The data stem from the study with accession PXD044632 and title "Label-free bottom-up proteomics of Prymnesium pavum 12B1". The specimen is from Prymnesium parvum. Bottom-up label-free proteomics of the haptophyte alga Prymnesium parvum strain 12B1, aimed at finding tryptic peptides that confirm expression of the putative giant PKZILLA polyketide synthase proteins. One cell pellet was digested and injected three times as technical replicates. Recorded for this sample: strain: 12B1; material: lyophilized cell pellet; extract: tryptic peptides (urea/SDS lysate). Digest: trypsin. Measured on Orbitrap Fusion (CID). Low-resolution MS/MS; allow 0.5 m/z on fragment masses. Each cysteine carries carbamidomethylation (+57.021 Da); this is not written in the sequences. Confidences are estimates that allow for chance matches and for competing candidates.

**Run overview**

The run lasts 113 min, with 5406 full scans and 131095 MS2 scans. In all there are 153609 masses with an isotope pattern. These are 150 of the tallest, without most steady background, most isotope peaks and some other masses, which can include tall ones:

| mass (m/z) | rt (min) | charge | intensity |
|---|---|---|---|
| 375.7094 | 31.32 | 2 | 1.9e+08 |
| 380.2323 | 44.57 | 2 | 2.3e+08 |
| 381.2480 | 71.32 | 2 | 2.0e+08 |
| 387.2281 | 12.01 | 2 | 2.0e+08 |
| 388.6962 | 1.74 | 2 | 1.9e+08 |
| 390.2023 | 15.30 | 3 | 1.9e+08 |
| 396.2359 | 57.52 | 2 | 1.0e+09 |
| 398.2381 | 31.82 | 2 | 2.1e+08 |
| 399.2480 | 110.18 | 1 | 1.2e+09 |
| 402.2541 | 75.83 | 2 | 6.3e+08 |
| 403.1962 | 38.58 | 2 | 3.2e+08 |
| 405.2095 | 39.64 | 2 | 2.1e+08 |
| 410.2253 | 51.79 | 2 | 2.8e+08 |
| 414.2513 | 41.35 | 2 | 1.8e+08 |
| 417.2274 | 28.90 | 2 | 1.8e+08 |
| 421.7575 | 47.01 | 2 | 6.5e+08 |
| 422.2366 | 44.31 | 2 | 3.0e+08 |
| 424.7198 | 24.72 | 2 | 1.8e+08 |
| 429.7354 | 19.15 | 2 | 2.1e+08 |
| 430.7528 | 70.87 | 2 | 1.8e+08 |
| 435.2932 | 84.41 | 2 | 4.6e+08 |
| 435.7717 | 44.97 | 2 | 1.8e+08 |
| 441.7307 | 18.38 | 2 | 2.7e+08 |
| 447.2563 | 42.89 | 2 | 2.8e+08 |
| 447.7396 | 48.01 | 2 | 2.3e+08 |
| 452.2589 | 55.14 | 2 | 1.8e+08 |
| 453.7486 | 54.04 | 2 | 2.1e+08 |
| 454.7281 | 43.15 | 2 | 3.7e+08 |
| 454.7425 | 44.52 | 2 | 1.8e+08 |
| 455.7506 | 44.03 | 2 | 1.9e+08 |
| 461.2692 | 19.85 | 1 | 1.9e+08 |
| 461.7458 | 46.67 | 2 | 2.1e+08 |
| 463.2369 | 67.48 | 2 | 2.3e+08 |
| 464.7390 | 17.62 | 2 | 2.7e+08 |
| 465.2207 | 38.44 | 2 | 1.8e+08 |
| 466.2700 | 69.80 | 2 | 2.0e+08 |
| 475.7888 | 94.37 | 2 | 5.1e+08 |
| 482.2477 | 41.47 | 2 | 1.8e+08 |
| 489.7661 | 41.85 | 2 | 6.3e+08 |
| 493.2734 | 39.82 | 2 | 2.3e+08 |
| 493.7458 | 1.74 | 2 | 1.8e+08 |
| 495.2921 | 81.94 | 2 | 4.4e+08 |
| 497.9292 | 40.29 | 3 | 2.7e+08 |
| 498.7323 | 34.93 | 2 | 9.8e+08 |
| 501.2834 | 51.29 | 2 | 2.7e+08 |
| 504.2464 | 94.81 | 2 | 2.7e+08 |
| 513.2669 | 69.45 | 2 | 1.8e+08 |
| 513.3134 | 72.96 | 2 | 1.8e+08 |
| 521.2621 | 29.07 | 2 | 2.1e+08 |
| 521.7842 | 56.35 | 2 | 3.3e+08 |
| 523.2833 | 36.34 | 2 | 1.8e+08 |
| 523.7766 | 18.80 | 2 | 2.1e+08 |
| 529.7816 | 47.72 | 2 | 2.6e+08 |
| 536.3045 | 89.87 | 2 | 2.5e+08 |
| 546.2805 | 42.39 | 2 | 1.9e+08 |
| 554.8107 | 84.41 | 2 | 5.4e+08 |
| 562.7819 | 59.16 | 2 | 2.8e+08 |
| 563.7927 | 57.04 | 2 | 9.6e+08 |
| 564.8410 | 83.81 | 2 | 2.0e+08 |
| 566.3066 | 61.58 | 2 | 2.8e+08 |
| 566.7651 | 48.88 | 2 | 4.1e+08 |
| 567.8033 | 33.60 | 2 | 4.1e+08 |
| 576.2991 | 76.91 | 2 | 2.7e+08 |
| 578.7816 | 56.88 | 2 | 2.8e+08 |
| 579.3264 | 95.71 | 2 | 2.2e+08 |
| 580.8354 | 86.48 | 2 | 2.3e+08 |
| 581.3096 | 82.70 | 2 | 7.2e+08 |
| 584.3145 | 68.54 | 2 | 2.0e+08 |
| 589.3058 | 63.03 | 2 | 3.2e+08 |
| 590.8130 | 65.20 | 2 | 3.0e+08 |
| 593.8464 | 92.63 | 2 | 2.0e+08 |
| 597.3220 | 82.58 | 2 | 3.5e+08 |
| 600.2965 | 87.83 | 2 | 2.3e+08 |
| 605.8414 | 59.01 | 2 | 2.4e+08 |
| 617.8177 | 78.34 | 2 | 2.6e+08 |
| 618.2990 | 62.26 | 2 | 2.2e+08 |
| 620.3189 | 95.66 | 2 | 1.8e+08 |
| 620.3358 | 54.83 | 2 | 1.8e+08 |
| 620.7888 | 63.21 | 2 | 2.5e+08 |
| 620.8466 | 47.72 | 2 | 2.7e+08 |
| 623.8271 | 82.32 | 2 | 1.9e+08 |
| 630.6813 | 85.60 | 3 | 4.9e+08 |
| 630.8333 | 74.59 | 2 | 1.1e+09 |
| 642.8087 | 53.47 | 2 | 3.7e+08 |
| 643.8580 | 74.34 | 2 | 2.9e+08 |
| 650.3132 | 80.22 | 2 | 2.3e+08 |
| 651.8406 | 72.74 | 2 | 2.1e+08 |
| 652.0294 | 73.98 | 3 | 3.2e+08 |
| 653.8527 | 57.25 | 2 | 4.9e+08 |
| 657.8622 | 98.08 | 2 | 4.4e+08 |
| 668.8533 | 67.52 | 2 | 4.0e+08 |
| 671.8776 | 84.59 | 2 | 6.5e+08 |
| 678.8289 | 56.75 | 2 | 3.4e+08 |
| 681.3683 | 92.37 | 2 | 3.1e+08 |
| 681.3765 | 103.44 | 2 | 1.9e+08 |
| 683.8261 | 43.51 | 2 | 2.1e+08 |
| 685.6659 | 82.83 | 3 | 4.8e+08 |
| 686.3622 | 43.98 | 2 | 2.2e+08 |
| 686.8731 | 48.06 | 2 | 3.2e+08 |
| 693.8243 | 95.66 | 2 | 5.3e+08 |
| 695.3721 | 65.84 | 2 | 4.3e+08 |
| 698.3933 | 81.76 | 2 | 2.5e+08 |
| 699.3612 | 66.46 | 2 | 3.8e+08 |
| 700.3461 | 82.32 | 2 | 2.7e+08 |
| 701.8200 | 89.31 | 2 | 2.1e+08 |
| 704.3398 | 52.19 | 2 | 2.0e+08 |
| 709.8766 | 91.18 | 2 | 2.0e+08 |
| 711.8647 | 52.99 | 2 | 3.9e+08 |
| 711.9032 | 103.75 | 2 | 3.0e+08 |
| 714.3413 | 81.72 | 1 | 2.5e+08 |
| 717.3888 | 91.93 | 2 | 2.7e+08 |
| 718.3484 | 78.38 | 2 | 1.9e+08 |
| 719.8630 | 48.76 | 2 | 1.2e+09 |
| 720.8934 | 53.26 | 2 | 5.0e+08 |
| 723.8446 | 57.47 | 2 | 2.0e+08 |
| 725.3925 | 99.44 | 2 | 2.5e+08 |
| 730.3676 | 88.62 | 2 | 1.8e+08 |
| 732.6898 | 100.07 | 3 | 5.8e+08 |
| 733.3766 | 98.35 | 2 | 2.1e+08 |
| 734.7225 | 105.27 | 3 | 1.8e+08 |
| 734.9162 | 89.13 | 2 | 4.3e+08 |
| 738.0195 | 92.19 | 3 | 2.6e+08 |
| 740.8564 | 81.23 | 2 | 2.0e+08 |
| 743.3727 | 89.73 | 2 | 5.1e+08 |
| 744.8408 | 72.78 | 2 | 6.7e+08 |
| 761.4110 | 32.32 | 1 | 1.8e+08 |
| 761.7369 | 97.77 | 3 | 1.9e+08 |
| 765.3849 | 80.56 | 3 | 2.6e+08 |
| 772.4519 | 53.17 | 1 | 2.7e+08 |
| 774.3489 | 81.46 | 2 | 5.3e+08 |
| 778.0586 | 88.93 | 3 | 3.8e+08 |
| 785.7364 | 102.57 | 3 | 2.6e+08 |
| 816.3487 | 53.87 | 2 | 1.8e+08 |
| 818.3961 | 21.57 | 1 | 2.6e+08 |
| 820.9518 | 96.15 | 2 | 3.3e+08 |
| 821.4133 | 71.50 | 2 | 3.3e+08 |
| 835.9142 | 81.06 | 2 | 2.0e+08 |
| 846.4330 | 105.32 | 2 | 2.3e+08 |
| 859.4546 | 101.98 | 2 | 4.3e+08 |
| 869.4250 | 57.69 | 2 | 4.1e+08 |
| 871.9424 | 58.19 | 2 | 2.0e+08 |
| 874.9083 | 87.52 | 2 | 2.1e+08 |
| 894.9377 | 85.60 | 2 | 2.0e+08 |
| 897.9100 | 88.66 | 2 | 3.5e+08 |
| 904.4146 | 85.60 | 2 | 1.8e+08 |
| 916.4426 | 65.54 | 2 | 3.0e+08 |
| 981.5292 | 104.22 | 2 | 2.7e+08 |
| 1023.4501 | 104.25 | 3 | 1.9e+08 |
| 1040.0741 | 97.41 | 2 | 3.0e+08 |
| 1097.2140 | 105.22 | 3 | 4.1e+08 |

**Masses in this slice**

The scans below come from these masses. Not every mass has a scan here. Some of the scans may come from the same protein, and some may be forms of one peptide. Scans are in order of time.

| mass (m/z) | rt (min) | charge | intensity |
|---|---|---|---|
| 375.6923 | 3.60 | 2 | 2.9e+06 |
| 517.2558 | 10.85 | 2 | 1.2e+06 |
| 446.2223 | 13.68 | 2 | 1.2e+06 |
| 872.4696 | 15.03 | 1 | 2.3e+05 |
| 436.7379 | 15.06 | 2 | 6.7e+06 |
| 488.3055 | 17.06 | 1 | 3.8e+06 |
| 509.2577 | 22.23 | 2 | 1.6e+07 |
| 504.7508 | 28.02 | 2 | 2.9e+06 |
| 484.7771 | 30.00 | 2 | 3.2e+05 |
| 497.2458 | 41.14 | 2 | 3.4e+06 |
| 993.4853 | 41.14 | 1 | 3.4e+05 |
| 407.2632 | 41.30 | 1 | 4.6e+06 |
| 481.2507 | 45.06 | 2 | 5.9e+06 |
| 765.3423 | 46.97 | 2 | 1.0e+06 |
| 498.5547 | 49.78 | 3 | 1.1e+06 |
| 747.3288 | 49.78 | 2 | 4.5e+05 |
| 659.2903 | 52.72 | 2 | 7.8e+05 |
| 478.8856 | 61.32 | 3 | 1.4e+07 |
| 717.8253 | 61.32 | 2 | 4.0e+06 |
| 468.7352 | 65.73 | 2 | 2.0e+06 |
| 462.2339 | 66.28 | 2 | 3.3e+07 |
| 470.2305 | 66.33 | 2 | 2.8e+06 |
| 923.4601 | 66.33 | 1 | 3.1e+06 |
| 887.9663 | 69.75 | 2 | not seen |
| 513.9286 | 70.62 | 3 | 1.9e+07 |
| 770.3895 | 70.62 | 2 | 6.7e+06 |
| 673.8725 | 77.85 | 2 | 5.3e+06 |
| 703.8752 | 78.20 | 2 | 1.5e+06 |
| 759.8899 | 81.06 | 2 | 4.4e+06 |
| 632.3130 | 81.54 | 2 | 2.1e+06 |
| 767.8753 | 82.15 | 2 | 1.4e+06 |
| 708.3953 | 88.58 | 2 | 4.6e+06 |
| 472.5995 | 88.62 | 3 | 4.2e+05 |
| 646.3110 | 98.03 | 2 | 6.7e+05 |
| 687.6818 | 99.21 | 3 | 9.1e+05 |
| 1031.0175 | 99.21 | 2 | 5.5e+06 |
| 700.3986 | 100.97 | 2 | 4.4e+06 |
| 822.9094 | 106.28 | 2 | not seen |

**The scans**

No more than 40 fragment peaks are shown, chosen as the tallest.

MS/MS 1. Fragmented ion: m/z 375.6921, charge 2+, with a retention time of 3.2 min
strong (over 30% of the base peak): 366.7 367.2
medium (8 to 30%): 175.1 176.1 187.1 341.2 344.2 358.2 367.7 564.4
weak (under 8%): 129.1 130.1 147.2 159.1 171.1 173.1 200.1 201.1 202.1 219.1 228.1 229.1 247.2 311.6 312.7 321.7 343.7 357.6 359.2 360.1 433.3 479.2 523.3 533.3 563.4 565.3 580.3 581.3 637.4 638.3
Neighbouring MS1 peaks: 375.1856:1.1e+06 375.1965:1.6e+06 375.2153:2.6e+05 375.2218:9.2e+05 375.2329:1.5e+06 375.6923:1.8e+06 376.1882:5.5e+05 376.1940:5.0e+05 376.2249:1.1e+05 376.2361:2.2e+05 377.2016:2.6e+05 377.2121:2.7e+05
Explained peaks: 129.1 (y1-H2O), 130.1 (y1-NH3), 147.2 (y1), 171.1 (b2), 366.7 (parent-H2O++), 479.2 (y4), 563.4 (y5-NH3), 580.3 (y5), 637.4 (y6)
Candidates: {"LGTACTK": 0.98}
From: Large ribosomal subunit protein uL4c (AB1Y20_008001, A0AB34IV52)

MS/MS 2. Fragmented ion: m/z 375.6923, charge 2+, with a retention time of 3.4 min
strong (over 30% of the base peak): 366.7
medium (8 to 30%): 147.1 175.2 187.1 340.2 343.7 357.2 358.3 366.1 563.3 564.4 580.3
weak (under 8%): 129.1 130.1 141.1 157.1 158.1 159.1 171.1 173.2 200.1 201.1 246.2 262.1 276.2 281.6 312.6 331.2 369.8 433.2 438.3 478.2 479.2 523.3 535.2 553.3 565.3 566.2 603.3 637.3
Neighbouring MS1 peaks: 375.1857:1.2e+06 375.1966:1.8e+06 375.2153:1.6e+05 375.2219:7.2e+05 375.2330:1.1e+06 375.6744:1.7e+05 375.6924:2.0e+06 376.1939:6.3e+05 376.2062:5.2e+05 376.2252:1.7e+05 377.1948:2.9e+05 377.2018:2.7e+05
Same precursor as scan 1 and at about the same time. Recurring here: that scan's b2, y1, y5 and y6.
Explained peaks: 129.1 (y1-H2O), 130.1 (y1-NH3), 147.1 (y1), 171.1 (b2), 366.7 (parent-H2O++), 563.3 (y5-NH3), 580.3 (y5), 637.3 (y6)
Candidates: {"LGTACTK": 0.98}
From: Large ribosomal subunit protein uL4c (AB1Y20_008001, A0AB34IV52)

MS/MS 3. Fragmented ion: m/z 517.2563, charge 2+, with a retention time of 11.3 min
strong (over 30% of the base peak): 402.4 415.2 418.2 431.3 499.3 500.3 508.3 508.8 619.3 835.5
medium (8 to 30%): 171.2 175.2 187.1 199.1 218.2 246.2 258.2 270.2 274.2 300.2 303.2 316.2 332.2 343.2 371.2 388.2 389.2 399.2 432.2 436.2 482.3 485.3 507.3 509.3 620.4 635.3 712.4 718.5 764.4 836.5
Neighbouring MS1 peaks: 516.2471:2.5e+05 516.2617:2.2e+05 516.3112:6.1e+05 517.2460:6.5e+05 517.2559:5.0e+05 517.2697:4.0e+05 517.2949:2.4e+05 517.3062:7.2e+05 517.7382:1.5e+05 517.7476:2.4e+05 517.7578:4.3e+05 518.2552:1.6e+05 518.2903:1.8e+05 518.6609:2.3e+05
Explained peaks: 171.2 (a2), 175.2 (y1), 199.1 (b2), 270.2 (b3), 399.2 (b4), 418.2 (y3-H2O or y7++), 436.2 (y3), 507.3 (y4), 508.3 (parent-H2O++), 635.3 (y5), 712.4 (b7), 764.4 (y6), 835.5 (y7), 836.5 (y7 isotope)
Candidates: {"VVAEQANM[Oxidation]R": 0.99}
From: Large ribosomal subunit protein uL4c (AB1Y20_008001, A0AB34IV52)

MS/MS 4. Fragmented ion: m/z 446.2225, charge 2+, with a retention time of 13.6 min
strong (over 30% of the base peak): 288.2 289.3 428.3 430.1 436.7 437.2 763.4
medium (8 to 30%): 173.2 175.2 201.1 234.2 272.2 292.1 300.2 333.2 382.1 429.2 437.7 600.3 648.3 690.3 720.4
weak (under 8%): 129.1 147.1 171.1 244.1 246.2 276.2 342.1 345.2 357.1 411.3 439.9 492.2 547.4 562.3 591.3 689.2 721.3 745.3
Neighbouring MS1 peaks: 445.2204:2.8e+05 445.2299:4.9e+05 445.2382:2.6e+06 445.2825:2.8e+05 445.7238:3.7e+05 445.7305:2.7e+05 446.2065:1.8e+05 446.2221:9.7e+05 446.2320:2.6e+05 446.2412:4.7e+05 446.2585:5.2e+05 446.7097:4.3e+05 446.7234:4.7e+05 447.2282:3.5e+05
Explained peaks: 147.1 (y1), 244.1 (b3), 276.2 (y2), 333.2 (y3), 345.2 (b4), 382.1 (y7++), 428.3 (b5-H2O or y4-H2O), 437.2 (parent-H2O++), 547.4 (y5), 648.3 (y6), 745.3 (b8), 763.4 (y7)
Candidates: {"GADTTIGEK": 0.99}
From: Ankyrin repeat domain-containing protein (AB1Y20_021167, A0AB34JKT0)

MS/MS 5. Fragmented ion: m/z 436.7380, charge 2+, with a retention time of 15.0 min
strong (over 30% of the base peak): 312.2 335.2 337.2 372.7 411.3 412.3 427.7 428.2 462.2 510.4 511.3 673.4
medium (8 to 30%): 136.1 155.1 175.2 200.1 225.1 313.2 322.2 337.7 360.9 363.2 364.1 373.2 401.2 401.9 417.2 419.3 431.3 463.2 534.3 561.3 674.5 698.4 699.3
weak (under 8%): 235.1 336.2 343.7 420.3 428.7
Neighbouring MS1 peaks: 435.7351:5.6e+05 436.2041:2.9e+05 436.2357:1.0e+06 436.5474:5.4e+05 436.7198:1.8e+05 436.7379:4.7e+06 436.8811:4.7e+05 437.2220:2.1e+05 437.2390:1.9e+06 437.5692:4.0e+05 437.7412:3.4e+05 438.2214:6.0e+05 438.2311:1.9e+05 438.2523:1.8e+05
Explained peaks: 136.1 (imm Y), 175.2 (y1), 200.1 (b3), 312.2 (y2), 337.2 (y5++), 363.2 (b4), 364.1 (b4 isotope), 372.7 (y6++), 401.2 (y7++), 411.3 (y3), 412.3 (y3 isotope), 428.2 (parent-H2O++), 462.2 (b5), 463.2 (b5 isotope), 510.4 (y4), 511.3 (y4 isotope), 561.3 (b6), 673.4 (y5), 698.4 (b7)
Candidates: {"AGAYVVHR": 0.99}
From: Large ribosomal subunit protein uL4c (AB1Y20_008001, A0AB34IV52)

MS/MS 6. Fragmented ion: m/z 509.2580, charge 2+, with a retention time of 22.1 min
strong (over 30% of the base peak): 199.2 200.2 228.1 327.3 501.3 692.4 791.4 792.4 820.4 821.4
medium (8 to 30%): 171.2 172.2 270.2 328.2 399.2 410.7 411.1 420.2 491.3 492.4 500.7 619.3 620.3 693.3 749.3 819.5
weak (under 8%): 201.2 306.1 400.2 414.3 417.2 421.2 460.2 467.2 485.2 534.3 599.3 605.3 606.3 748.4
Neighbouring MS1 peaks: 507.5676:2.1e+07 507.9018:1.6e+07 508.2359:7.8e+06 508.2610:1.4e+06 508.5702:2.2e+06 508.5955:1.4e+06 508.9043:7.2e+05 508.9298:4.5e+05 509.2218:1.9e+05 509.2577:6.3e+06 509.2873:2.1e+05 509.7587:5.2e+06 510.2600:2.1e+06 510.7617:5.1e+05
Against scan 3, the neutral mass is about 16.00 Da lighter. Recurring here: scan 3's b2, b3 and b4. Moved by the same mass: that scan's y3 to 420.2, y4 to 491.3, y5 to 619.3, y6 to 748.4, y7 to 819.5.
Explained peaks: 171.2 (a2), 199.2 (b2), 270.2 (b3), 306.1 (y2), 399.2 (b4), 410.7 (y7++), 420.2 (y3), 491.3 (y4), 619.3 (y5), 748.4 (y6), 819.5 (y7)
Candidates: {"VVAEQANMR": 0.99}
From: Large ribosomal subunit protein uL4c (AB1Y20_008001, A0AB34IV52)

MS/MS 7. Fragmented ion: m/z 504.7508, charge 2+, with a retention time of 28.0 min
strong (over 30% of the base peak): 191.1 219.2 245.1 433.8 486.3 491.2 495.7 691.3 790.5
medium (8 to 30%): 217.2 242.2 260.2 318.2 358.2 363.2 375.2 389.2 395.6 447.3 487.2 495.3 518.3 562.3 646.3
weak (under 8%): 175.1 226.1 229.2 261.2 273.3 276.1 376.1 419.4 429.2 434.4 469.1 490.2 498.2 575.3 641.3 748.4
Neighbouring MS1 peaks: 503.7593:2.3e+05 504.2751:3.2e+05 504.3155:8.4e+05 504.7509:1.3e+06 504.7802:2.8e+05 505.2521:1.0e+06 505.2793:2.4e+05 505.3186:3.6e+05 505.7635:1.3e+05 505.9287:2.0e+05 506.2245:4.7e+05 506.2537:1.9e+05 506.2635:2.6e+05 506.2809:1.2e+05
Explained peaks: 191.1 (a2), 219.2 (b2), 276.1 (y2), 318.2 (b3), 363.2 (y3), 395.6 (y8++), 429.2 (b4-H2O), 434.4 (y4), 447.3 (b4), 490.2 (a5), 491.2 (y5), 495.7 (parent-H2O++), 518.3 (b5), 562.3 (y6), 575.3 (b6), 646.3 (b7), 691.3 (y7), 790.5 (y8)
Candidates: {"AFVEAGASEK": 0.99}
From: Ankyrin repeat domain-containing protein (AB1Y20_021167, A0AB34JKT0)

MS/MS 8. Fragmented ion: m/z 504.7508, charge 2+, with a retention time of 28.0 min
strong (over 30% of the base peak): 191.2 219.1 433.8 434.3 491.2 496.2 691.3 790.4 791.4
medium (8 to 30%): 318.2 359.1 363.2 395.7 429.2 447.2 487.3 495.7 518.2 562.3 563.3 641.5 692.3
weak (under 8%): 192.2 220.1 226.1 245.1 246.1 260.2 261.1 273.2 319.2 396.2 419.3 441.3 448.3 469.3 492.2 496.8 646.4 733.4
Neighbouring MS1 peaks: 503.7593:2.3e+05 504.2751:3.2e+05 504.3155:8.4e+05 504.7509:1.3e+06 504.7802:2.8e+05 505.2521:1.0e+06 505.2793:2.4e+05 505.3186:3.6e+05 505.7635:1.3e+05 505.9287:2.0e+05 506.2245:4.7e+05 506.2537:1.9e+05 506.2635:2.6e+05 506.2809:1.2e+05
The same precursor as scan 7 and at about the same time. The peaks in common include that scan's b7, y3, y4, y5, y6, y7, y8 and y8++.
Explained peaks: 191.2 (a2), 219.1 (b2), 318.2 (b3), 363.2 (y3), 395.7 (y8++), 419.3 (a4), 429.2 (b4-H2O), 434.3 (y4), 447.2 (b4), 448.3 (b4 isotope), 469.3 (y9++), 491.2 (y5), 492.2 (y5 isotope), 496.2 (parent-H2O++), 518.2 (b5), 562.3 (y6), 563.3 (y6 isotope), 646.4 (b7), 691.3 (y7), 692.3 (y7 isotope), 733.4 (b8), 790.4 (y8), 791.4 (y8 isotope)
Candidates: {"AFVEAGASEK": 0.99}
From: Ankyrin repeat domain-containing protein (AB1Y20_021167, A0AB34JKT0)

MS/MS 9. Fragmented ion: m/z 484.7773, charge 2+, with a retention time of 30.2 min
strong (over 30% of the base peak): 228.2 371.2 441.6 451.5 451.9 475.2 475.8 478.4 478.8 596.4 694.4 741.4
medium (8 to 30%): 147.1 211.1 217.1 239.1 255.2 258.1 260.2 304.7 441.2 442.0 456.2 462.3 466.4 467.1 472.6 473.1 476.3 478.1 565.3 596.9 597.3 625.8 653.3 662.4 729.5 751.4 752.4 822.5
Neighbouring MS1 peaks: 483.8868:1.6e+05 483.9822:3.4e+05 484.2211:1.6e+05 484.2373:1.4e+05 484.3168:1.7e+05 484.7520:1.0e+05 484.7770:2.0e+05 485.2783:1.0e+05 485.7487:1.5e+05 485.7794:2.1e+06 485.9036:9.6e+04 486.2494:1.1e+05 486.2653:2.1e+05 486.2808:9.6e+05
Explained peaks: 211.1 (b2-NH3), 228.2 (b2), 371.2 (y7++), 456.2 (y4), 475.8 (parent-H2O++), 741.4 (y7), 822.5 (y8-H2O)
Candidates: {"QVVDALPAR": 0.45, "PTPLREQK": 0.05, "something unlisted": 0.50}
Another sequence also explains some of the peaks.
From: F-box domain-containing protein (AB1Y20_002912, A0AB34J9Y2), if the peptide is right

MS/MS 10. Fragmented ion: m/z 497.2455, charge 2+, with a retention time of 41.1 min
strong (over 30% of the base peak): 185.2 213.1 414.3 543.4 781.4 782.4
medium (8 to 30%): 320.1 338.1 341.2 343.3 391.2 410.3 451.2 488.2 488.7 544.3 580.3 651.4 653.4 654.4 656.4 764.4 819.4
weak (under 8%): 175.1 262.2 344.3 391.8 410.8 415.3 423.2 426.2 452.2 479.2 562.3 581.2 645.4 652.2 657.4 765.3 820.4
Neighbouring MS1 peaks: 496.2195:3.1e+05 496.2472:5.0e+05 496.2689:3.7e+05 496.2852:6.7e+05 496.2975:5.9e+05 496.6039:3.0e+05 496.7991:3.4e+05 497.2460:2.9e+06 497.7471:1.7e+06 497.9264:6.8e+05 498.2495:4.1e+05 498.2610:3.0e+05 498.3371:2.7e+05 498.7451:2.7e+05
Explained peaks: 185.2 (a2), 213.1 (b2), 262.2 (y2), 341.2 (b3), 391.2 (y3), 488.2 (parent-H2O++), 653.4 (y5), 654.4 (y5 isotope), 764.4 (y6-NH3), 765.3 (y6-NH3 isotope), 781.4 (y6), 782.4 (y6 isotope), 819.4 (a7)
Candidates: {"LVQDFEDK": 0.95}
From: Large ribosomal subunit protein uL4c (AB1Y20_008001, A0AB34IV52)

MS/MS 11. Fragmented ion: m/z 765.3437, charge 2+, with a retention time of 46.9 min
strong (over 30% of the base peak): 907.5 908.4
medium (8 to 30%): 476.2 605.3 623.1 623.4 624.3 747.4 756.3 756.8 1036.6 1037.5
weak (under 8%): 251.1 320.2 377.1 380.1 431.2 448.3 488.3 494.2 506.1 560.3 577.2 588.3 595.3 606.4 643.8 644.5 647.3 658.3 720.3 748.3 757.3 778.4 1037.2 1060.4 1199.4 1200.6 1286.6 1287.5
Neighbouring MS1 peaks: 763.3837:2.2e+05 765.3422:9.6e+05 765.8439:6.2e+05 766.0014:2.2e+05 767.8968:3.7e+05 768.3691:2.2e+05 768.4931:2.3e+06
Explained peaks: 431.2 (y3), 476.2 (b5-H2O), 494.2 (b5), 560.3 (y4), 595.3 (a6), 605.3 (b6-H2O), 606.4 (b6-H2O isotope), 623.1 (b6), 643.8 (y10++), 647.3 (y5), 720.3 (b7), 756.3 (parent-H2O++), 907.5 (y7), 908.4 (y7 isotope), 1036.6 (y8), 1286.6 (y10)
Candidates: {"SGVSYEPYSEQQR": 0.99}
From: Kinesin-like protein (AB1Y20_012836, A0AB34IKH0)

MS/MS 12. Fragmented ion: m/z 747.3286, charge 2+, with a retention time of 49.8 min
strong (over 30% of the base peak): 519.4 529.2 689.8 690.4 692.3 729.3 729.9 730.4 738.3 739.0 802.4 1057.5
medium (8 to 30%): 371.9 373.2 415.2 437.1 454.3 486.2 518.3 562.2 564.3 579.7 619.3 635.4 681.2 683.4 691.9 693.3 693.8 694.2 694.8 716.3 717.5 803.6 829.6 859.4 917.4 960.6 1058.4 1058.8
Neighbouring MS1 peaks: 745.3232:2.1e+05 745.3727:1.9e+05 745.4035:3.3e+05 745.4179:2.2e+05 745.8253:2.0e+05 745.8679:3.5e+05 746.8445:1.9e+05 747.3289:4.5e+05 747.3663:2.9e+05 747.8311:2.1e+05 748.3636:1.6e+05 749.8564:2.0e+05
Explained peaks: 415.2 (y8++), 437.1 (b4), 529.2 (y10++), 564.3 (y5), 635.4 (y6), 689.8 (y13++), 692.3 (y7), 693.3 (y7 isotope), 738.3 (parent-H2O++), 802.4 (b7), 829.6 (y8), 859.4 (b8), 960.6 (y9), 1057.5 (y10), 1058.4 (y10 isotope)
Candidates: {"DGYTPMHGAGFQGR": 0.99}
From: Ankyrin repeat domain-containing protein (AB1Y20_021167, A0AB34JKT0)

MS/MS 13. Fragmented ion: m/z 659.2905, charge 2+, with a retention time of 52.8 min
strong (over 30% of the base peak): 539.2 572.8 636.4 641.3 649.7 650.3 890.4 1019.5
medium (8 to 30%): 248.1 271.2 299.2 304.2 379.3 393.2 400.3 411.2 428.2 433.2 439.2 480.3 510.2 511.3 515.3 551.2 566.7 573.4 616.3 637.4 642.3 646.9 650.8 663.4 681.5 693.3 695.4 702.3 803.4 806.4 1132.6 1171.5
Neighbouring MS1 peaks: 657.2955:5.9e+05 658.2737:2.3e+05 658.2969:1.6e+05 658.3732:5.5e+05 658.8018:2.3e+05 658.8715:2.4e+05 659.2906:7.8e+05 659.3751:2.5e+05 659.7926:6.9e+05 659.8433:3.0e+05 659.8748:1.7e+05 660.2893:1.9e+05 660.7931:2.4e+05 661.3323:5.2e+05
Explained peaks: 248.1 (y2), 271.2 (a3), 299.2 (b3), 379.3 (y3), 400.3 (a4), 411.2 (b4-NH3), 428.2 (b4), 510.2 (y8++), 515.3 (b5), 539.2 (y4), 566.7 (y9++), 616.3 (b6), 650.3 (parent-H2O++), 702.3 (y5), 803.4 (y6), 890.4 (y7), 1019.5 (y8), 1132.6 (y9), 1171.5 (b10)
Candidates: {"ANLESTYCMTK": 0.99}
From: Transient receptor potential cation channel subfamily M member 2 (AB1Y20_012645, A0AB34IJ05)

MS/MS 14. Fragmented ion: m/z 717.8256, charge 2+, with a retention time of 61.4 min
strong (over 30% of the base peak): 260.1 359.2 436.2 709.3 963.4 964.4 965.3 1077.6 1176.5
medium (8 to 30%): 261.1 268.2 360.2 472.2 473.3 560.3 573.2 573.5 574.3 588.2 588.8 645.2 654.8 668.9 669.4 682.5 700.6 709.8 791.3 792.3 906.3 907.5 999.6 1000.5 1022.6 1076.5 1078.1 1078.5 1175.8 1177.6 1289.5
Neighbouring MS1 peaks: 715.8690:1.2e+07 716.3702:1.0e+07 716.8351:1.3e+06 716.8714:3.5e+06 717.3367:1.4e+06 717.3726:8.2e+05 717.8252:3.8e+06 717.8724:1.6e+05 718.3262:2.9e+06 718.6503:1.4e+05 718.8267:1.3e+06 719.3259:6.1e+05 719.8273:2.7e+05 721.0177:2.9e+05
Explained peaks: 260.1 (b2), 359.2 (b3), 436.2 (y3), 472.2 (b4), 473.3 (y8-H2O++), 573.2 (y4), 588.2 (y10++), 709.3 (parent-H2O++), 709.8 (parent-NH3++), 791.3 (y6), 906.3 (y7), 963.4 (y8), 999.6 (b9), 1076.5 (y9)
Candidates: {"VCVLGDAFHCEK": 0.99}
From: Ribosomal protein (AB1Y20_002405, A0AB34J902)

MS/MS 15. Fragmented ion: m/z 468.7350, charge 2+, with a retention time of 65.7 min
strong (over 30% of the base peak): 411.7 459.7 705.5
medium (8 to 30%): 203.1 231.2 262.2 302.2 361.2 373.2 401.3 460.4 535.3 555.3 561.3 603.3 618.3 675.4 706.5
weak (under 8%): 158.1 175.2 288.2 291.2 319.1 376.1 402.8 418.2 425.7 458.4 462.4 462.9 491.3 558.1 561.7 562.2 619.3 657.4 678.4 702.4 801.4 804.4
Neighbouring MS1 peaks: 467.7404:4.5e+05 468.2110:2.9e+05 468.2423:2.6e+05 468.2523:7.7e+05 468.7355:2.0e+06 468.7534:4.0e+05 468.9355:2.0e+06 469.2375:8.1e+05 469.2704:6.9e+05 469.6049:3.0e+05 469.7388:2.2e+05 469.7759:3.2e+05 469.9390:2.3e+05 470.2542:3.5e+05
Explained peaks: 158.1 (y1-NH3), 175.2 (y1), 262.2 (b3), 291.2 (a4), 319.1 (b4), 361.2 (y2), 376.1 (b5), 411.7 (y7++), 459.7 (parent-H2O++), 561.3 (y4), 618.3 (y5), 619.3 (y5 isotope), 657.4 (y6-H2O), 675.4 (y6), 804.4 (y7-H2O)
Candidates: {"GGFGGTVWR": 0.99}
From: Calmodulin-lysine N-methyltransferase (AB1Y20_019647, A0AB34JSX0)

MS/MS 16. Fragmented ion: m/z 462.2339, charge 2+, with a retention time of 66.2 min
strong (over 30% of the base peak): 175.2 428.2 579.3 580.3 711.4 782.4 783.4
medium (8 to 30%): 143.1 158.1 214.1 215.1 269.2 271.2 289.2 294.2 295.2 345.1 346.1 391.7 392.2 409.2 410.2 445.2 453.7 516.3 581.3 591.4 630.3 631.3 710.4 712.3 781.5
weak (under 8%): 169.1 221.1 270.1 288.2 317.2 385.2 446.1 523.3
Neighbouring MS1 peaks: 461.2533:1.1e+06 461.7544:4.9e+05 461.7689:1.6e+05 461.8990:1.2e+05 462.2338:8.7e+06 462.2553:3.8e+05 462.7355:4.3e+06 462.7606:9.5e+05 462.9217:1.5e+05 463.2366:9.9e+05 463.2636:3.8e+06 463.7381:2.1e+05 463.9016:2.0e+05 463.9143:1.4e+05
Explained peaks: 143.1 (b2), 214.1 (b3), 294.2 (y2), 317.2 (a4), 345.1 (b4), 385.2 (b5-NH3), 392.2 (y3-NH3), 409.2 (y3), 579.3 (y5), 630.3 (b7), 710.4 (y6), 781.5 (y7)
Candidates: {"AAAMGLDFK": 0.99}
From: Ribosomal protein (AB1Y20_002405, A0AB34J902)

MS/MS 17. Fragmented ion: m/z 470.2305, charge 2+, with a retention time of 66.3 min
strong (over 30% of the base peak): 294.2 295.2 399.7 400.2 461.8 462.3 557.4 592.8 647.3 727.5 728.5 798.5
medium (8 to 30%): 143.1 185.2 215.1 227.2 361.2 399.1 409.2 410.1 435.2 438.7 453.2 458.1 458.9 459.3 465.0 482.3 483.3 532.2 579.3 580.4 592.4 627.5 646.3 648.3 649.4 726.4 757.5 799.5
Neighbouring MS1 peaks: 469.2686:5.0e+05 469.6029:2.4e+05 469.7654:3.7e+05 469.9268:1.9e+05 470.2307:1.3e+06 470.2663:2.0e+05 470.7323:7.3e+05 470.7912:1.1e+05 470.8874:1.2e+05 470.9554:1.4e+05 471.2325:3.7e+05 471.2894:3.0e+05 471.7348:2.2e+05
Compared with scan 16, the neutral mass is about 15.99 Da heavier. Shared peaks include scan 16's b2, y2, y3 and y5. Shifted by that mass: scan 16's b4 to 361.2, b7 to 646.3, y6 to 726.4.
Explained peaks: 143.1 (b2), 294.2 (y2), 361.2 (b4), 399.7 (y7++), 400.2 (b5-H2O), 409.2 (y3), 579.3 (y5), 646.3 (b7), 726.4 (y6)
Candidates: {"AAAM[Oxidation]GLDFK": 0.99}
From: Ribosomal protein (AB1Y20_002405, A0AB34J902)

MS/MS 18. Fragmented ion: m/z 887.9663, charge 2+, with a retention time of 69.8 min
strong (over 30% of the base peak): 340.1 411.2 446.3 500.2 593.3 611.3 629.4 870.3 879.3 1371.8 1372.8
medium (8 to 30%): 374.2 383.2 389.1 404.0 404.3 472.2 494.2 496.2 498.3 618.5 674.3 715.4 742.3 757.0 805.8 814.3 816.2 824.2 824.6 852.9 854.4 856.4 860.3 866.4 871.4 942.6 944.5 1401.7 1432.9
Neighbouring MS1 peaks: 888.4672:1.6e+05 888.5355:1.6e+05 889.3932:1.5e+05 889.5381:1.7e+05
Explained peaks: 374.2 (y4), 404.3 (b4), 618.5 (y6), 715.4 (b7), 824.2 (y15++), 852.9 (y16++), 879.3 (parent-H2O++), 942.6 (b9), 944.5 (y9-NH3), 1371.8 (y13), 1372.8 (y13 isotope), 1401.7 (b13)
Candidates: {"AGKFPTLVQQSEDLGGK": 0.99}
From: Ribosomal protein (AB1Y20_002405, A0AB34J902)

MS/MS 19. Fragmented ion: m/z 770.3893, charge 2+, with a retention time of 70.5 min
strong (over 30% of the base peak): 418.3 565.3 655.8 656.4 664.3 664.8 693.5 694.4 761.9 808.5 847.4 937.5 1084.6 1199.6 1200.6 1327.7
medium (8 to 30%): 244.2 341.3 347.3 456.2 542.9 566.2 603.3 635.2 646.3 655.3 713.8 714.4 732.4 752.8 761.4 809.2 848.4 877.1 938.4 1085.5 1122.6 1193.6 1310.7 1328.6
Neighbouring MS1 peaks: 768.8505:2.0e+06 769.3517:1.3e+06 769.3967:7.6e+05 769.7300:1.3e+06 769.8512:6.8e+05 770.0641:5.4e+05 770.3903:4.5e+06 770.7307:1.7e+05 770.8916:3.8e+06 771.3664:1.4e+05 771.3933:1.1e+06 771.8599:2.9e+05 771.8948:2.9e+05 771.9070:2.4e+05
Against scan 10, this peptide measures about 546.29 Da heavier. Recurring here: that scan's b3. Moved by the same mass: that scan's y2 to 808.5 (y7 here), y3 to 937.5 (y8 here), y5 to 1199.6 (y10 here), y6 to 1327.7 (y11 here).
Explained peaks: 341.3 (b3), 347.3 (y3), 418.3 (y4), 456.2 (b4), 542.9 (y9++), 565.3 (y5), 566.2 (y5 isotope), 603.3 (b5), 655.3 (y11-H2O++), 664.3 (y11++), 693.5 (y6), 694.4 (y6 isotope), 713.8 (y12++), 714.4 (b6-H2O), 732.4 (b6), 761.4 (parent-H2O++), 808.5 (y7), 847.4 (b7), 848.4 (b7 isotope), 937.5 (y8), 938.4 (y8 isotope), 1084.6 (y9), 1085.5 (y9 isotope), 1122.6 (b9), 1193.6 (b10), 1199.6 (y10), 1200.6 (y10 isotope), 1310.7 (y11-NH3), 1327.7 (y11), 1328.6 (y11 isotope)
Candidates: {"LVQDFEDKFATAR": 0.99}
From: Large ribosomal subunit protein uL4c (AB1Y20_008001, A0AB34IV52)

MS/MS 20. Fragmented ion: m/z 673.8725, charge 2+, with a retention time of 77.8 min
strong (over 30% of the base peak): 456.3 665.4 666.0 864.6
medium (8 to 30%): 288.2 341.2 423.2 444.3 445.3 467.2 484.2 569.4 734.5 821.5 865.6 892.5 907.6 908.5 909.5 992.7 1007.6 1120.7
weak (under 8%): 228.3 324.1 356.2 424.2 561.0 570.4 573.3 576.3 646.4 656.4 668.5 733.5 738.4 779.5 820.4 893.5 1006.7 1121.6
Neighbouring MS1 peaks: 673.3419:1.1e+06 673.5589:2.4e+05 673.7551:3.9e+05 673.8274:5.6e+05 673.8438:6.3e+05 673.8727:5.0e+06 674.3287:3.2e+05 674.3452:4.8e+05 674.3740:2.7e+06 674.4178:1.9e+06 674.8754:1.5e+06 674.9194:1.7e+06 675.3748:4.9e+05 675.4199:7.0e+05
Explained peaks: 228.3 (b2), 288.2 (y2), 324.1 (b3-NH3), 341.2 (b3), 423.2 (b4-NH3), 444.3 (y4), 646.4 (y6), 733.5 (y7), 820.4 (y8), 907.6 (y9)
Candidates: {"QVIVSSSAMGVLR": 0.99}
From: Large ribosomal subunit protein uL4c (AB1Y20_008001, A0AB34IV52)

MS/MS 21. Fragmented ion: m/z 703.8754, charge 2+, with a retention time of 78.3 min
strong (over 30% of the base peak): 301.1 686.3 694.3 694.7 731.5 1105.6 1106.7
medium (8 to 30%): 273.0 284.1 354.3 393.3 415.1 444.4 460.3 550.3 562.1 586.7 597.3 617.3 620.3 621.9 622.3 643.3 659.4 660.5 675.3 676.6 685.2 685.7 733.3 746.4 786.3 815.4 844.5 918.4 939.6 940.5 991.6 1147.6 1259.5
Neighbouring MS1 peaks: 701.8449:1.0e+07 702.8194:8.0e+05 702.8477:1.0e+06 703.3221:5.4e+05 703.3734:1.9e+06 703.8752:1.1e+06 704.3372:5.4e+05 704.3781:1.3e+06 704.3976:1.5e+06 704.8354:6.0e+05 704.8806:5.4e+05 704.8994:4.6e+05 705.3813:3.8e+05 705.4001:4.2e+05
Explained peaks: 273.0 (a2), 284.1 (b2-NH3), 301.1 (b2), 415.1 (b3), 444.4 (y4), 562.1 (b4), 675.3 (b5), 694.7 (parent-H2O++), 731.5 (y7), 746.4 (b6), 815.4 (b7-H2O), 844.5 (y8), 991.6 (y9), 1105.6 (y10), 1106.7 (y10 isotope), 1259.5 (b11)
Candidates: {"YHNFLASEALIK with an M+1 precursor": 0.99}
From: Ribosomal protein (AB1Y20_002405, A0AB34J902)

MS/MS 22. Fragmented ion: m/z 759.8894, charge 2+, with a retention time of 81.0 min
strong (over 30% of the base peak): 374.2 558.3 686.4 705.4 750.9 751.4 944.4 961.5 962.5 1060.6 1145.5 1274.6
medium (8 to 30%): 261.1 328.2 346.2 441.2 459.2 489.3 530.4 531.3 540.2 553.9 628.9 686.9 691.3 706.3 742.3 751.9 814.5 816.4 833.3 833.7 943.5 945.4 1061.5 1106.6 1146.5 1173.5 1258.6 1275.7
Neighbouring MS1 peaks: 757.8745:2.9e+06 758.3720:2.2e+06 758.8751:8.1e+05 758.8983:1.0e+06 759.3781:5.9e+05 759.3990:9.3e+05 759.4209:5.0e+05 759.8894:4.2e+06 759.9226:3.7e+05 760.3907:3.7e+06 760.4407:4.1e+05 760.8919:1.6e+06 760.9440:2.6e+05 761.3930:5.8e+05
Relative to scan 18, the neutral mass is about 256.15 Da lighter. The peaks in common include scan 18's y4. Moved by the same mass: scan 18's b7 to 459.2 (b4 here), b9 to 686.4 (b6 here), b13 to 1145.5 (b10 here).
Explained peaks: 261.1 (y3), 328.2 (b3-H2O), 346.2 (b3), 374.2 (y4), 441.2 (b4-H2O), 459.2 (b4), 489.3 (y5), 530.4 (a5), 540.2 (b5-H2O), 558.3 (b5), 628.9 (y12-H2O++), 686.4 (b6), 705.4 (y7), 706.3 (y7 isotope), 751.4 (parent-H2O++), 814.5 (b7), 816.4 (y8-NH3), 833.3 (y8), 943.5 (y9-H2O), 944.4 (y9-NH3), 945.4 (y9-NH3 isotope), 961.5 (y9), 962.5 (y9 isotope), 1060.6 (y10), 1061.5 (y10 isotope), 1145.5 (b10), 1146.5 (b10 isotope), 1173.5 (y11), 1258.6 (b11), 1274.6 (y12), 1275.7 (y12 isotope)
Candidates: {"FPTLVQQSEDLGGK": 0.99}
From: Ribosomal protein (AB1Y20_002405, A0AB34J902)

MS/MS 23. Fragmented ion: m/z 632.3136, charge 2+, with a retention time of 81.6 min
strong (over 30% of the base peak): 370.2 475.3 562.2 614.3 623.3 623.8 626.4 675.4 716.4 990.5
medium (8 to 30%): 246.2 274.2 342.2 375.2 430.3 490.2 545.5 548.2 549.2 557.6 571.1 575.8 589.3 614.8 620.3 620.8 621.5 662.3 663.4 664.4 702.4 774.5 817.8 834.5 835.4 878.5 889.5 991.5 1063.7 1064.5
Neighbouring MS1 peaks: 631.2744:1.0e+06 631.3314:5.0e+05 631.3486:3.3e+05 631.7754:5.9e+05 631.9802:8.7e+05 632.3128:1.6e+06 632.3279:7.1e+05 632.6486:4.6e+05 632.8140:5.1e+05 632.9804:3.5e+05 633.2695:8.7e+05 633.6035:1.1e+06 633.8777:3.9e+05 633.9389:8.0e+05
Explained peaks: 246.2 (a2), 274.2 (b2), 375.2 (b3), 475.3 (y5), 490.2 (b4), 562.2 (y6), 589.3 (b5), 623.3 (parent-H2O++), 675.4 (y7), 702.4 (b6), 774.5 (y8), 889.5 (y9), 990.5 (y10), 991.5 (y10 isotope)
Candidates: {"CITDVLSGAEAK": 0.99}
From: Ribosomal protein (AB1Y20_002405, A0AB34J902)

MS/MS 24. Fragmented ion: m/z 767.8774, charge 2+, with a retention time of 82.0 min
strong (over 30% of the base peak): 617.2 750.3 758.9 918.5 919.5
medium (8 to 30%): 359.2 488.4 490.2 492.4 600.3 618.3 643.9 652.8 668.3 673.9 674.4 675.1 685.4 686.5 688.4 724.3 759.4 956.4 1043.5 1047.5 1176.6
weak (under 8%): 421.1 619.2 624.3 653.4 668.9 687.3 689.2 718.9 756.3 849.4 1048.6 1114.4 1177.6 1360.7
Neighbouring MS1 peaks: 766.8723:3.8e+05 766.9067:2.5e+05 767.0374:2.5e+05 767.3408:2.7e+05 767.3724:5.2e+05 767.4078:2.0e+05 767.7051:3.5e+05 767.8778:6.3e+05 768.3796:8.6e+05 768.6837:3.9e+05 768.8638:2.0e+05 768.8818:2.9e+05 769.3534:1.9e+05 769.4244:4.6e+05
Explained peaks: 359.2 (b3), 488.4 (b4), 492.4 (y4), 600.3 (b5-NH3), 617.2 (b5), 618.3 (b5 isotope), 643.9 (y11-H2O++), 652.8 (y11++), 674.4 (y6-H2O), 758.9 (parent-H2O++), 918.5 (y8), 919.5 (y8 isotope), 1043.5 (b9), 1047.5 (y9), 1048.6 (y9 isotope), 1114.4 (b10), 1176.6 (y10), 1177.6 (y10 isotope), 1360.7 (b12)
Candidates: {"VMQEEPESLAFVR": 0.99}
From: Kinesin-like protein (AB1Y20_012836, A0AB34IKH0)

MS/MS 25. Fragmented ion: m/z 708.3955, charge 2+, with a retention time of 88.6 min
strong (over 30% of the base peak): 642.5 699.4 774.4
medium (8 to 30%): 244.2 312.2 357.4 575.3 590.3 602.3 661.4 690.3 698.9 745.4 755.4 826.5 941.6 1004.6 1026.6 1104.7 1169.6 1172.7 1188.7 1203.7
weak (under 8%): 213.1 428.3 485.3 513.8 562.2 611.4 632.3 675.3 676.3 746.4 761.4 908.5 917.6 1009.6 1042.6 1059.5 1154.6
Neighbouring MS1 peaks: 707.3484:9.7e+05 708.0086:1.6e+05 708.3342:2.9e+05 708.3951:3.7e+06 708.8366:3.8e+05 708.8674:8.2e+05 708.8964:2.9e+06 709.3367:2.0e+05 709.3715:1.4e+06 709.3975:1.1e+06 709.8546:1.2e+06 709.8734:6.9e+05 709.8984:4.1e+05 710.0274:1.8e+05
Explained peaks: 244.2 (y2), 357.4 (y3), 428.3 (y4), 485.3 (y5), 632.3 (y6), 699.4 (parent-H2O++), 745.4 (y7), 746.4 (y7 isotope), 917.6 (y9), 1004.6 (y10), 1042.6 (b11-NH3), 1059.5 (b11), 1154.6 (b12-H2O), 1172.7 (b12), 1188.7 (y12)
Candidates: {"QVALSTALM[Oxidation]GALPK": 0.99}
From: Large ribosomal subunit protein uL4c (AB1Y20_008001, A0AB34IV52)

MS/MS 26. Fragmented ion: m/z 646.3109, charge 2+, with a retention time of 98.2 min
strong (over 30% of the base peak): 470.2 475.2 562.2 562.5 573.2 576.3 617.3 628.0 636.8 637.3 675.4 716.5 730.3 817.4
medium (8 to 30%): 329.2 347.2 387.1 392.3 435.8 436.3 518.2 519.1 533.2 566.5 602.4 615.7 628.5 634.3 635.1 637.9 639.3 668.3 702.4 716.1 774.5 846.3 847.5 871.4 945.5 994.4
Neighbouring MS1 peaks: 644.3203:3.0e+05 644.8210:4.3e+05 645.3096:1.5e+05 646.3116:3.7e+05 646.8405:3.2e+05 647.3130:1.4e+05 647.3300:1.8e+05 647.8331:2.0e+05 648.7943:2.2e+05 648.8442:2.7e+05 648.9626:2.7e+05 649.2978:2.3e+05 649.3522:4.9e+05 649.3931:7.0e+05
Explained peaks: 329.2 (y3-H2O or y7-H2O++), 347.2 (y3), 475.2 (y5), 518.2 (b4), 562.2 (y6), 617.3 (b5), 637.3 (parent-H2O++), 675.4 (y7), 702.4 (a6), 730.3 (b6), 774.5 (y8), 817.4 (b7), 871.4 (y9-H2O), 945.5 (b9)
Candidates: {"[Formyl]-CITDVLSGAEAK": 0.40, "something unlisted": 0.60}
From: Ribosomal protein (AB1Y20_002405, A0AB34J902), if the peptide is right

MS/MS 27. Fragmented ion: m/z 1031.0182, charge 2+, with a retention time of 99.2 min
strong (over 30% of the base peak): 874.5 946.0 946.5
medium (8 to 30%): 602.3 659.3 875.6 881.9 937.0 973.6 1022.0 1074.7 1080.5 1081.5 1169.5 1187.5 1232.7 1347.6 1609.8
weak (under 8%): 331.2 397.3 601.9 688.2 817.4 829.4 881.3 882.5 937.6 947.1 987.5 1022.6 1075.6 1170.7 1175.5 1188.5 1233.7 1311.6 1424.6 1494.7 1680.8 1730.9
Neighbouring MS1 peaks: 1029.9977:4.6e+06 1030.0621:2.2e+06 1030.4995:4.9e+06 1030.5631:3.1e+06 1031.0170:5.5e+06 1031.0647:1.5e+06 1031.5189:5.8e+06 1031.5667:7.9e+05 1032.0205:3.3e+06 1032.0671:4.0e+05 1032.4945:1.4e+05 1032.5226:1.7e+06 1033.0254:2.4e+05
Explained peaks: 331.2 (y3), 817.4 (y7), 829.4 (b8), 874.5 (y8), 875.6 (y8 isotope), 937.0 (y18-H2O++), 946.0 (y18++), 973.6 (y9), 987.5 (b10), 1022.0 (parent-H2O++), 1074.7 (y10), 1075.6 (y10 isotope), 1169.5 (b12-H2O), 1170.7 (b12-H2O isotope), 1175.5 (y11), 1187.5 (b12), 1188.5 (b12 isotope), 1232.7 (y12), 1233.7 (y12 isotope), 1347.6 (y13), 1494.7 (y14), 1609.8 (y15), 1680.8 (y16), 1730.9 (b17)
Candidates: {"AVPLADFDGTTVGEEEVALK": 0.99}
From: Large ribosomal subunit protein uL4c (AB1Y20_008001, A0AB34IV52)

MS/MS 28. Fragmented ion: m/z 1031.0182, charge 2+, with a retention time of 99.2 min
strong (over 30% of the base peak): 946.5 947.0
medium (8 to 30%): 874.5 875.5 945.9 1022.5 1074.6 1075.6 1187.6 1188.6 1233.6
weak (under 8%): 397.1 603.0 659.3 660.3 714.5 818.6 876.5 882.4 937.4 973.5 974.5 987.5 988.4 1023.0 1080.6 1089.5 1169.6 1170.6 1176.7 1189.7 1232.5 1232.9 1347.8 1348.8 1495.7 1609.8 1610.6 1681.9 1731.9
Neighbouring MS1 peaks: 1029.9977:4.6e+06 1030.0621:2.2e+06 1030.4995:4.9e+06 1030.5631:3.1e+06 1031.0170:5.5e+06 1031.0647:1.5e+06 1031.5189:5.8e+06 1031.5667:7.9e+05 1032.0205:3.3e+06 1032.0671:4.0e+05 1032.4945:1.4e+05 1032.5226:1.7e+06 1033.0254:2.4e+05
Same precursor as scan 27 and at about the same time. The peaks in common include that scan's b12, y8, y9, y10, y12, y13, y15 and y18++.
Explained peaks: 714.5 (b7), 874.5 (y8), 945.9 (y18++), 973.5 (y9), 987.5 (b10), 988.4 (b10 isotope), 1074.6 (y10), 1169.6 (b12-H2O), 1170.6 (b12-NH3), 1187.6 (b12), 1232.5 (y12), 1347.8 (y13), 1609.8 (y15)
Candidates: {"AVPLADFDGTTVGEEEVALK": 0.90}
From: Large ribosomal subunit protein uL4c (AB1Y20_008001, A0AB34IV52)

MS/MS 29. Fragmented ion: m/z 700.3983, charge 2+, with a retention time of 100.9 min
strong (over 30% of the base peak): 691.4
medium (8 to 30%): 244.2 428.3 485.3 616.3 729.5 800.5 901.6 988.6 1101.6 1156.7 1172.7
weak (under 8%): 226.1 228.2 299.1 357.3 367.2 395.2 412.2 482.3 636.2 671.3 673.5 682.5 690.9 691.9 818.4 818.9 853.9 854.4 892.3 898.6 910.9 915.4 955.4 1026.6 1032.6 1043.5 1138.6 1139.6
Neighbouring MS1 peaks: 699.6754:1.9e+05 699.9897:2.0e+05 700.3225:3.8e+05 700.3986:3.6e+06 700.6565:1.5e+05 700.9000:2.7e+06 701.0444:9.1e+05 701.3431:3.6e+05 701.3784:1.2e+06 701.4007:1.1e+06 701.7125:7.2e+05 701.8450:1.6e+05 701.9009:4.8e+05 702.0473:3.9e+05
Compared with scan 25, the neutral mass is about 15.99 Da lighter. The peaks in common include scan 25's y2, y3, y4 and y5. Shifted by that mass: that scan's b11 to 1043.5, b12 to 1156.7, y6 to 616.3, y7 to 729.5, y9 to 901.6.
Explained peaks: 226.1 (y2-H2O), 228.2 (b2), 244.2 (y2), 299.1 (b3), 357.3 (y3), 395.2 (b4-NH3), 412.2 (b4), 428.3 (y4), 482.3 (b5-NH3), 485.3 (y5), 616.3 (y6), 671.3 (b7), 691.4 (parent-H2O++), 729.5 (y7), 800.5 (y8), 898.6 (b9-NH3), 901.6 (y9), 915.4 (b9), 955.4 (b10-NH3), 988.6 (y10), 1026.6 (b11-NH3), 1043.5 (b11), 1101.6 (y11), 1138.6 (b12-H2O), 1139.6 (b12-NH3), 1156.7 (b12), 1172.7 (y12)
Candidates: {"QVALSTALMGALPK": 0.99}
From: Large ribosomal subunit protein uL4c (AB1Y20_008001, A0AB34IV52)

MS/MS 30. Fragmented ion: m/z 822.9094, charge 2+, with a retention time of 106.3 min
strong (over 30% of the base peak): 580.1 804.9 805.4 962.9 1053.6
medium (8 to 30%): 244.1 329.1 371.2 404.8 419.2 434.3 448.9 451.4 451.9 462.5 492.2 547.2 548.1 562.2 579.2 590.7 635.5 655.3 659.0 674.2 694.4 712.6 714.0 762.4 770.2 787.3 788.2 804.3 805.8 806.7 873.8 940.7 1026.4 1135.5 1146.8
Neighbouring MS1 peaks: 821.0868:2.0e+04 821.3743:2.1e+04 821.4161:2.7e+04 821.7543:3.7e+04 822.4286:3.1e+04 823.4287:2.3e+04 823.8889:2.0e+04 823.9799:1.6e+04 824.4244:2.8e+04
Explained peaks: nothing assigned
Candidates: no confident match

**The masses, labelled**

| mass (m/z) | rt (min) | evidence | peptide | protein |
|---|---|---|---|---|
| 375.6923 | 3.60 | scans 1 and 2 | LGTACTK | Large ribosomal subunit protein uL4c (A0AB34IV52) |
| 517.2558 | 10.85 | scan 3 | VVAEQANM[Oxidation]R | Large ribosomal subunit protein uL4c (A0AB34IV52) |
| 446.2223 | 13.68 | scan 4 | GADTTIGEK | Ankyrin repeat domain-containing protein (A0AB34JKT0) |
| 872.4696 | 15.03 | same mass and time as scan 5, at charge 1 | AGAYVVHR | Large ribosomal subunit protein uL4c (A0AB34IV52) |
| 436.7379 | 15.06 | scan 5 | AGAYVVHR | Large ribosomal subunit protein uL4c (A0AB34IV52) |
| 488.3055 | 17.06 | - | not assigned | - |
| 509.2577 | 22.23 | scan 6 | VVAEQANMR | Large ribosomal subunit protein uL4c (A0AB34IV52) |
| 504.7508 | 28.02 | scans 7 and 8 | AFVEAGASEK | Ankyrin repeat domain-containing protein (A0AB34JKT0) |
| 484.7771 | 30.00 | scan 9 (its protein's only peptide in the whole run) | QVVDALPAR (only a guess) | F-box domain-containing protein (A0AB34J9Y2), if the peptide is right (rests on one peptide) |
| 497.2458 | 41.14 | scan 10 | LVQDFEDK | Large ribosomal subunit protein uL4c (A0AB34IV52) |
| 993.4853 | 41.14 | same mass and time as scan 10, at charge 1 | LVQDFEDK | Large ribosomal subunit protein uL4c (A0AB34IV52) |
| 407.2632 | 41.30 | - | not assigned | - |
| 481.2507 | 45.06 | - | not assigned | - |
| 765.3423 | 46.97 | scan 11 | SGVSYEPYSEQQR | Kinesin-like protein (A0AB34IKH0) |
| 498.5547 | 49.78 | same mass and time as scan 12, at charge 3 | DGYTPMHGAGFQGR | Ankyrin repeat domain-containing protein (A0AB34JKT0) |
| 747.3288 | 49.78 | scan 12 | DGYTPMHGAGFQGR | Ankyrin repeat domain-containing protein (A0AB34JKT0) |
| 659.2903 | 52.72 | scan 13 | ANLESTYCMTK | Transient receptor potential cation channel subfamily M member 2 (A0AB34IJ05) |
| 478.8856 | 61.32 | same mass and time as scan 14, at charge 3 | VCVLGDAFHCEK | Ribosomal protein (A0AB34J902) |
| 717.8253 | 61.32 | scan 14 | VCVLGDAFHCEK | Ribosomal protein (A0AB34J902) |
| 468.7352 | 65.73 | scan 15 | GGFGGTVWR | Calmodulin-lysine N-methyltransferase (A0AB34JSX0) |
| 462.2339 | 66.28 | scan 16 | AAAMGLDFK | Ribosomal protein (A0AB34J902) |
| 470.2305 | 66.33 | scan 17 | AAAM[Oxidation]GLDFK | Ribosomal protein (A0AB34J902) |
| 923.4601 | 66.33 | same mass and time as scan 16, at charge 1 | AAAMGLDFK | Ribosomal protein (A0AB34J902) |
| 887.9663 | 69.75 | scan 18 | AGKFPTLVQQSEDLGGK | Ribosomal protein (A0AB34J902) |
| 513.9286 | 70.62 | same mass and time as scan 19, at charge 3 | LVQDFEDKFATAR | Large ribosomal subunit protein uL4c (A0AB34IV52) |
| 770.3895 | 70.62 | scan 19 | LVQDFEDKFATAR | Large ribosomal subunit protein uL4c (A0AB34IV52) |
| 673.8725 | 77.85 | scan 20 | QVIVSSSAMGVLR | Large ribosomal subunit protein uL4c (A0AB34IV52) |
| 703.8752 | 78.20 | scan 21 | YHNFLASEALIK with an M+1 precursor | Ribosomal protein (A0AB34J902) |
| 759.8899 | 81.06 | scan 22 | FPTLVQQSEDLGGK | Ribosomal protein (A0AB34J902) |
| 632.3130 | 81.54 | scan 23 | CITDVLSGAEAK | Ribosomal protein (A0AB34J902) |
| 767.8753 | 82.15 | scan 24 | VMQEEPESLAFVR | Kinesin-like protein (A0AB34IKH0) |
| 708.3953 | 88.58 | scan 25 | QVALSTALM[Oxidation]GALPK | Large ribosomal subunit protein uL4c (A0AB34IV52) |
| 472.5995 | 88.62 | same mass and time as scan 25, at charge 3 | QVALSTALM[Oxidation]GALPK | Large ribosomal subunit protein uL4c (A0AB34IV52) |
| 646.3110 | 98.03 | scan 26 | [Formyl]-CITDVLSGAEAK (only a guess) | Ribosomal protein (A0AB34J902), if the peptide is right |
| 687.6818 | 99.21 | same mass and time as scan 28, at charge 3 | AVPLADFDGTTVGEEEVALK | Large ribosomal subunit protein uL4c (A0AB34IV52) |
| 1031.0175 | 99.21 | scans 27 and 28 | AVPLADFDGTTVGEEEVALK | Large ribosomal subunit protein uL4c (A0AB34IV52) |
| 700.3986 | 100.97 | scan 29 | QVALSTALMGALPK | Large ribosomal subunit protein uL4c (A0AB34IV52) |
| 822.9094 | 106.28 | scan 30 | not assigned | - |

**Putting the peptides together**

- Scans 1, 2, 3, 5, 6, 10, 19, 20, 25, 27, 28 and 29: 8 peptides of Large ribosomal subunit protein uL4c (AB1Y20_008001, A0AB34IV52). These scans cover residues 38-57, 61-68, 70-85, 140-153, 156-168 and 228-240 of its 245 residues.
- Scans 4, 7, 8 and 12: 3 peptides of Ankyrin repeat domain-containing protein (AB1Y20_021167, A0AB34JKT0). These scans cover residues 75-97 and 139-148 of its 182 residues.
- Scans 11 and 24: 2 peptides of Kinesin-like protein (AB1Y20_012836, A0AB34IKH0). These scans cover residues 373-385 and 692-704 of its 716 residues.
- Scans 14, 16, 17, 18, 21, 22 and 23: 6 peptides of Ribosomal protein (AB1Y20_002405, A0AB34J902). These scans cover residues 12-23, 64-84, 106-117 and 130-146 of its 216 residues. Scan 26 may belong here too.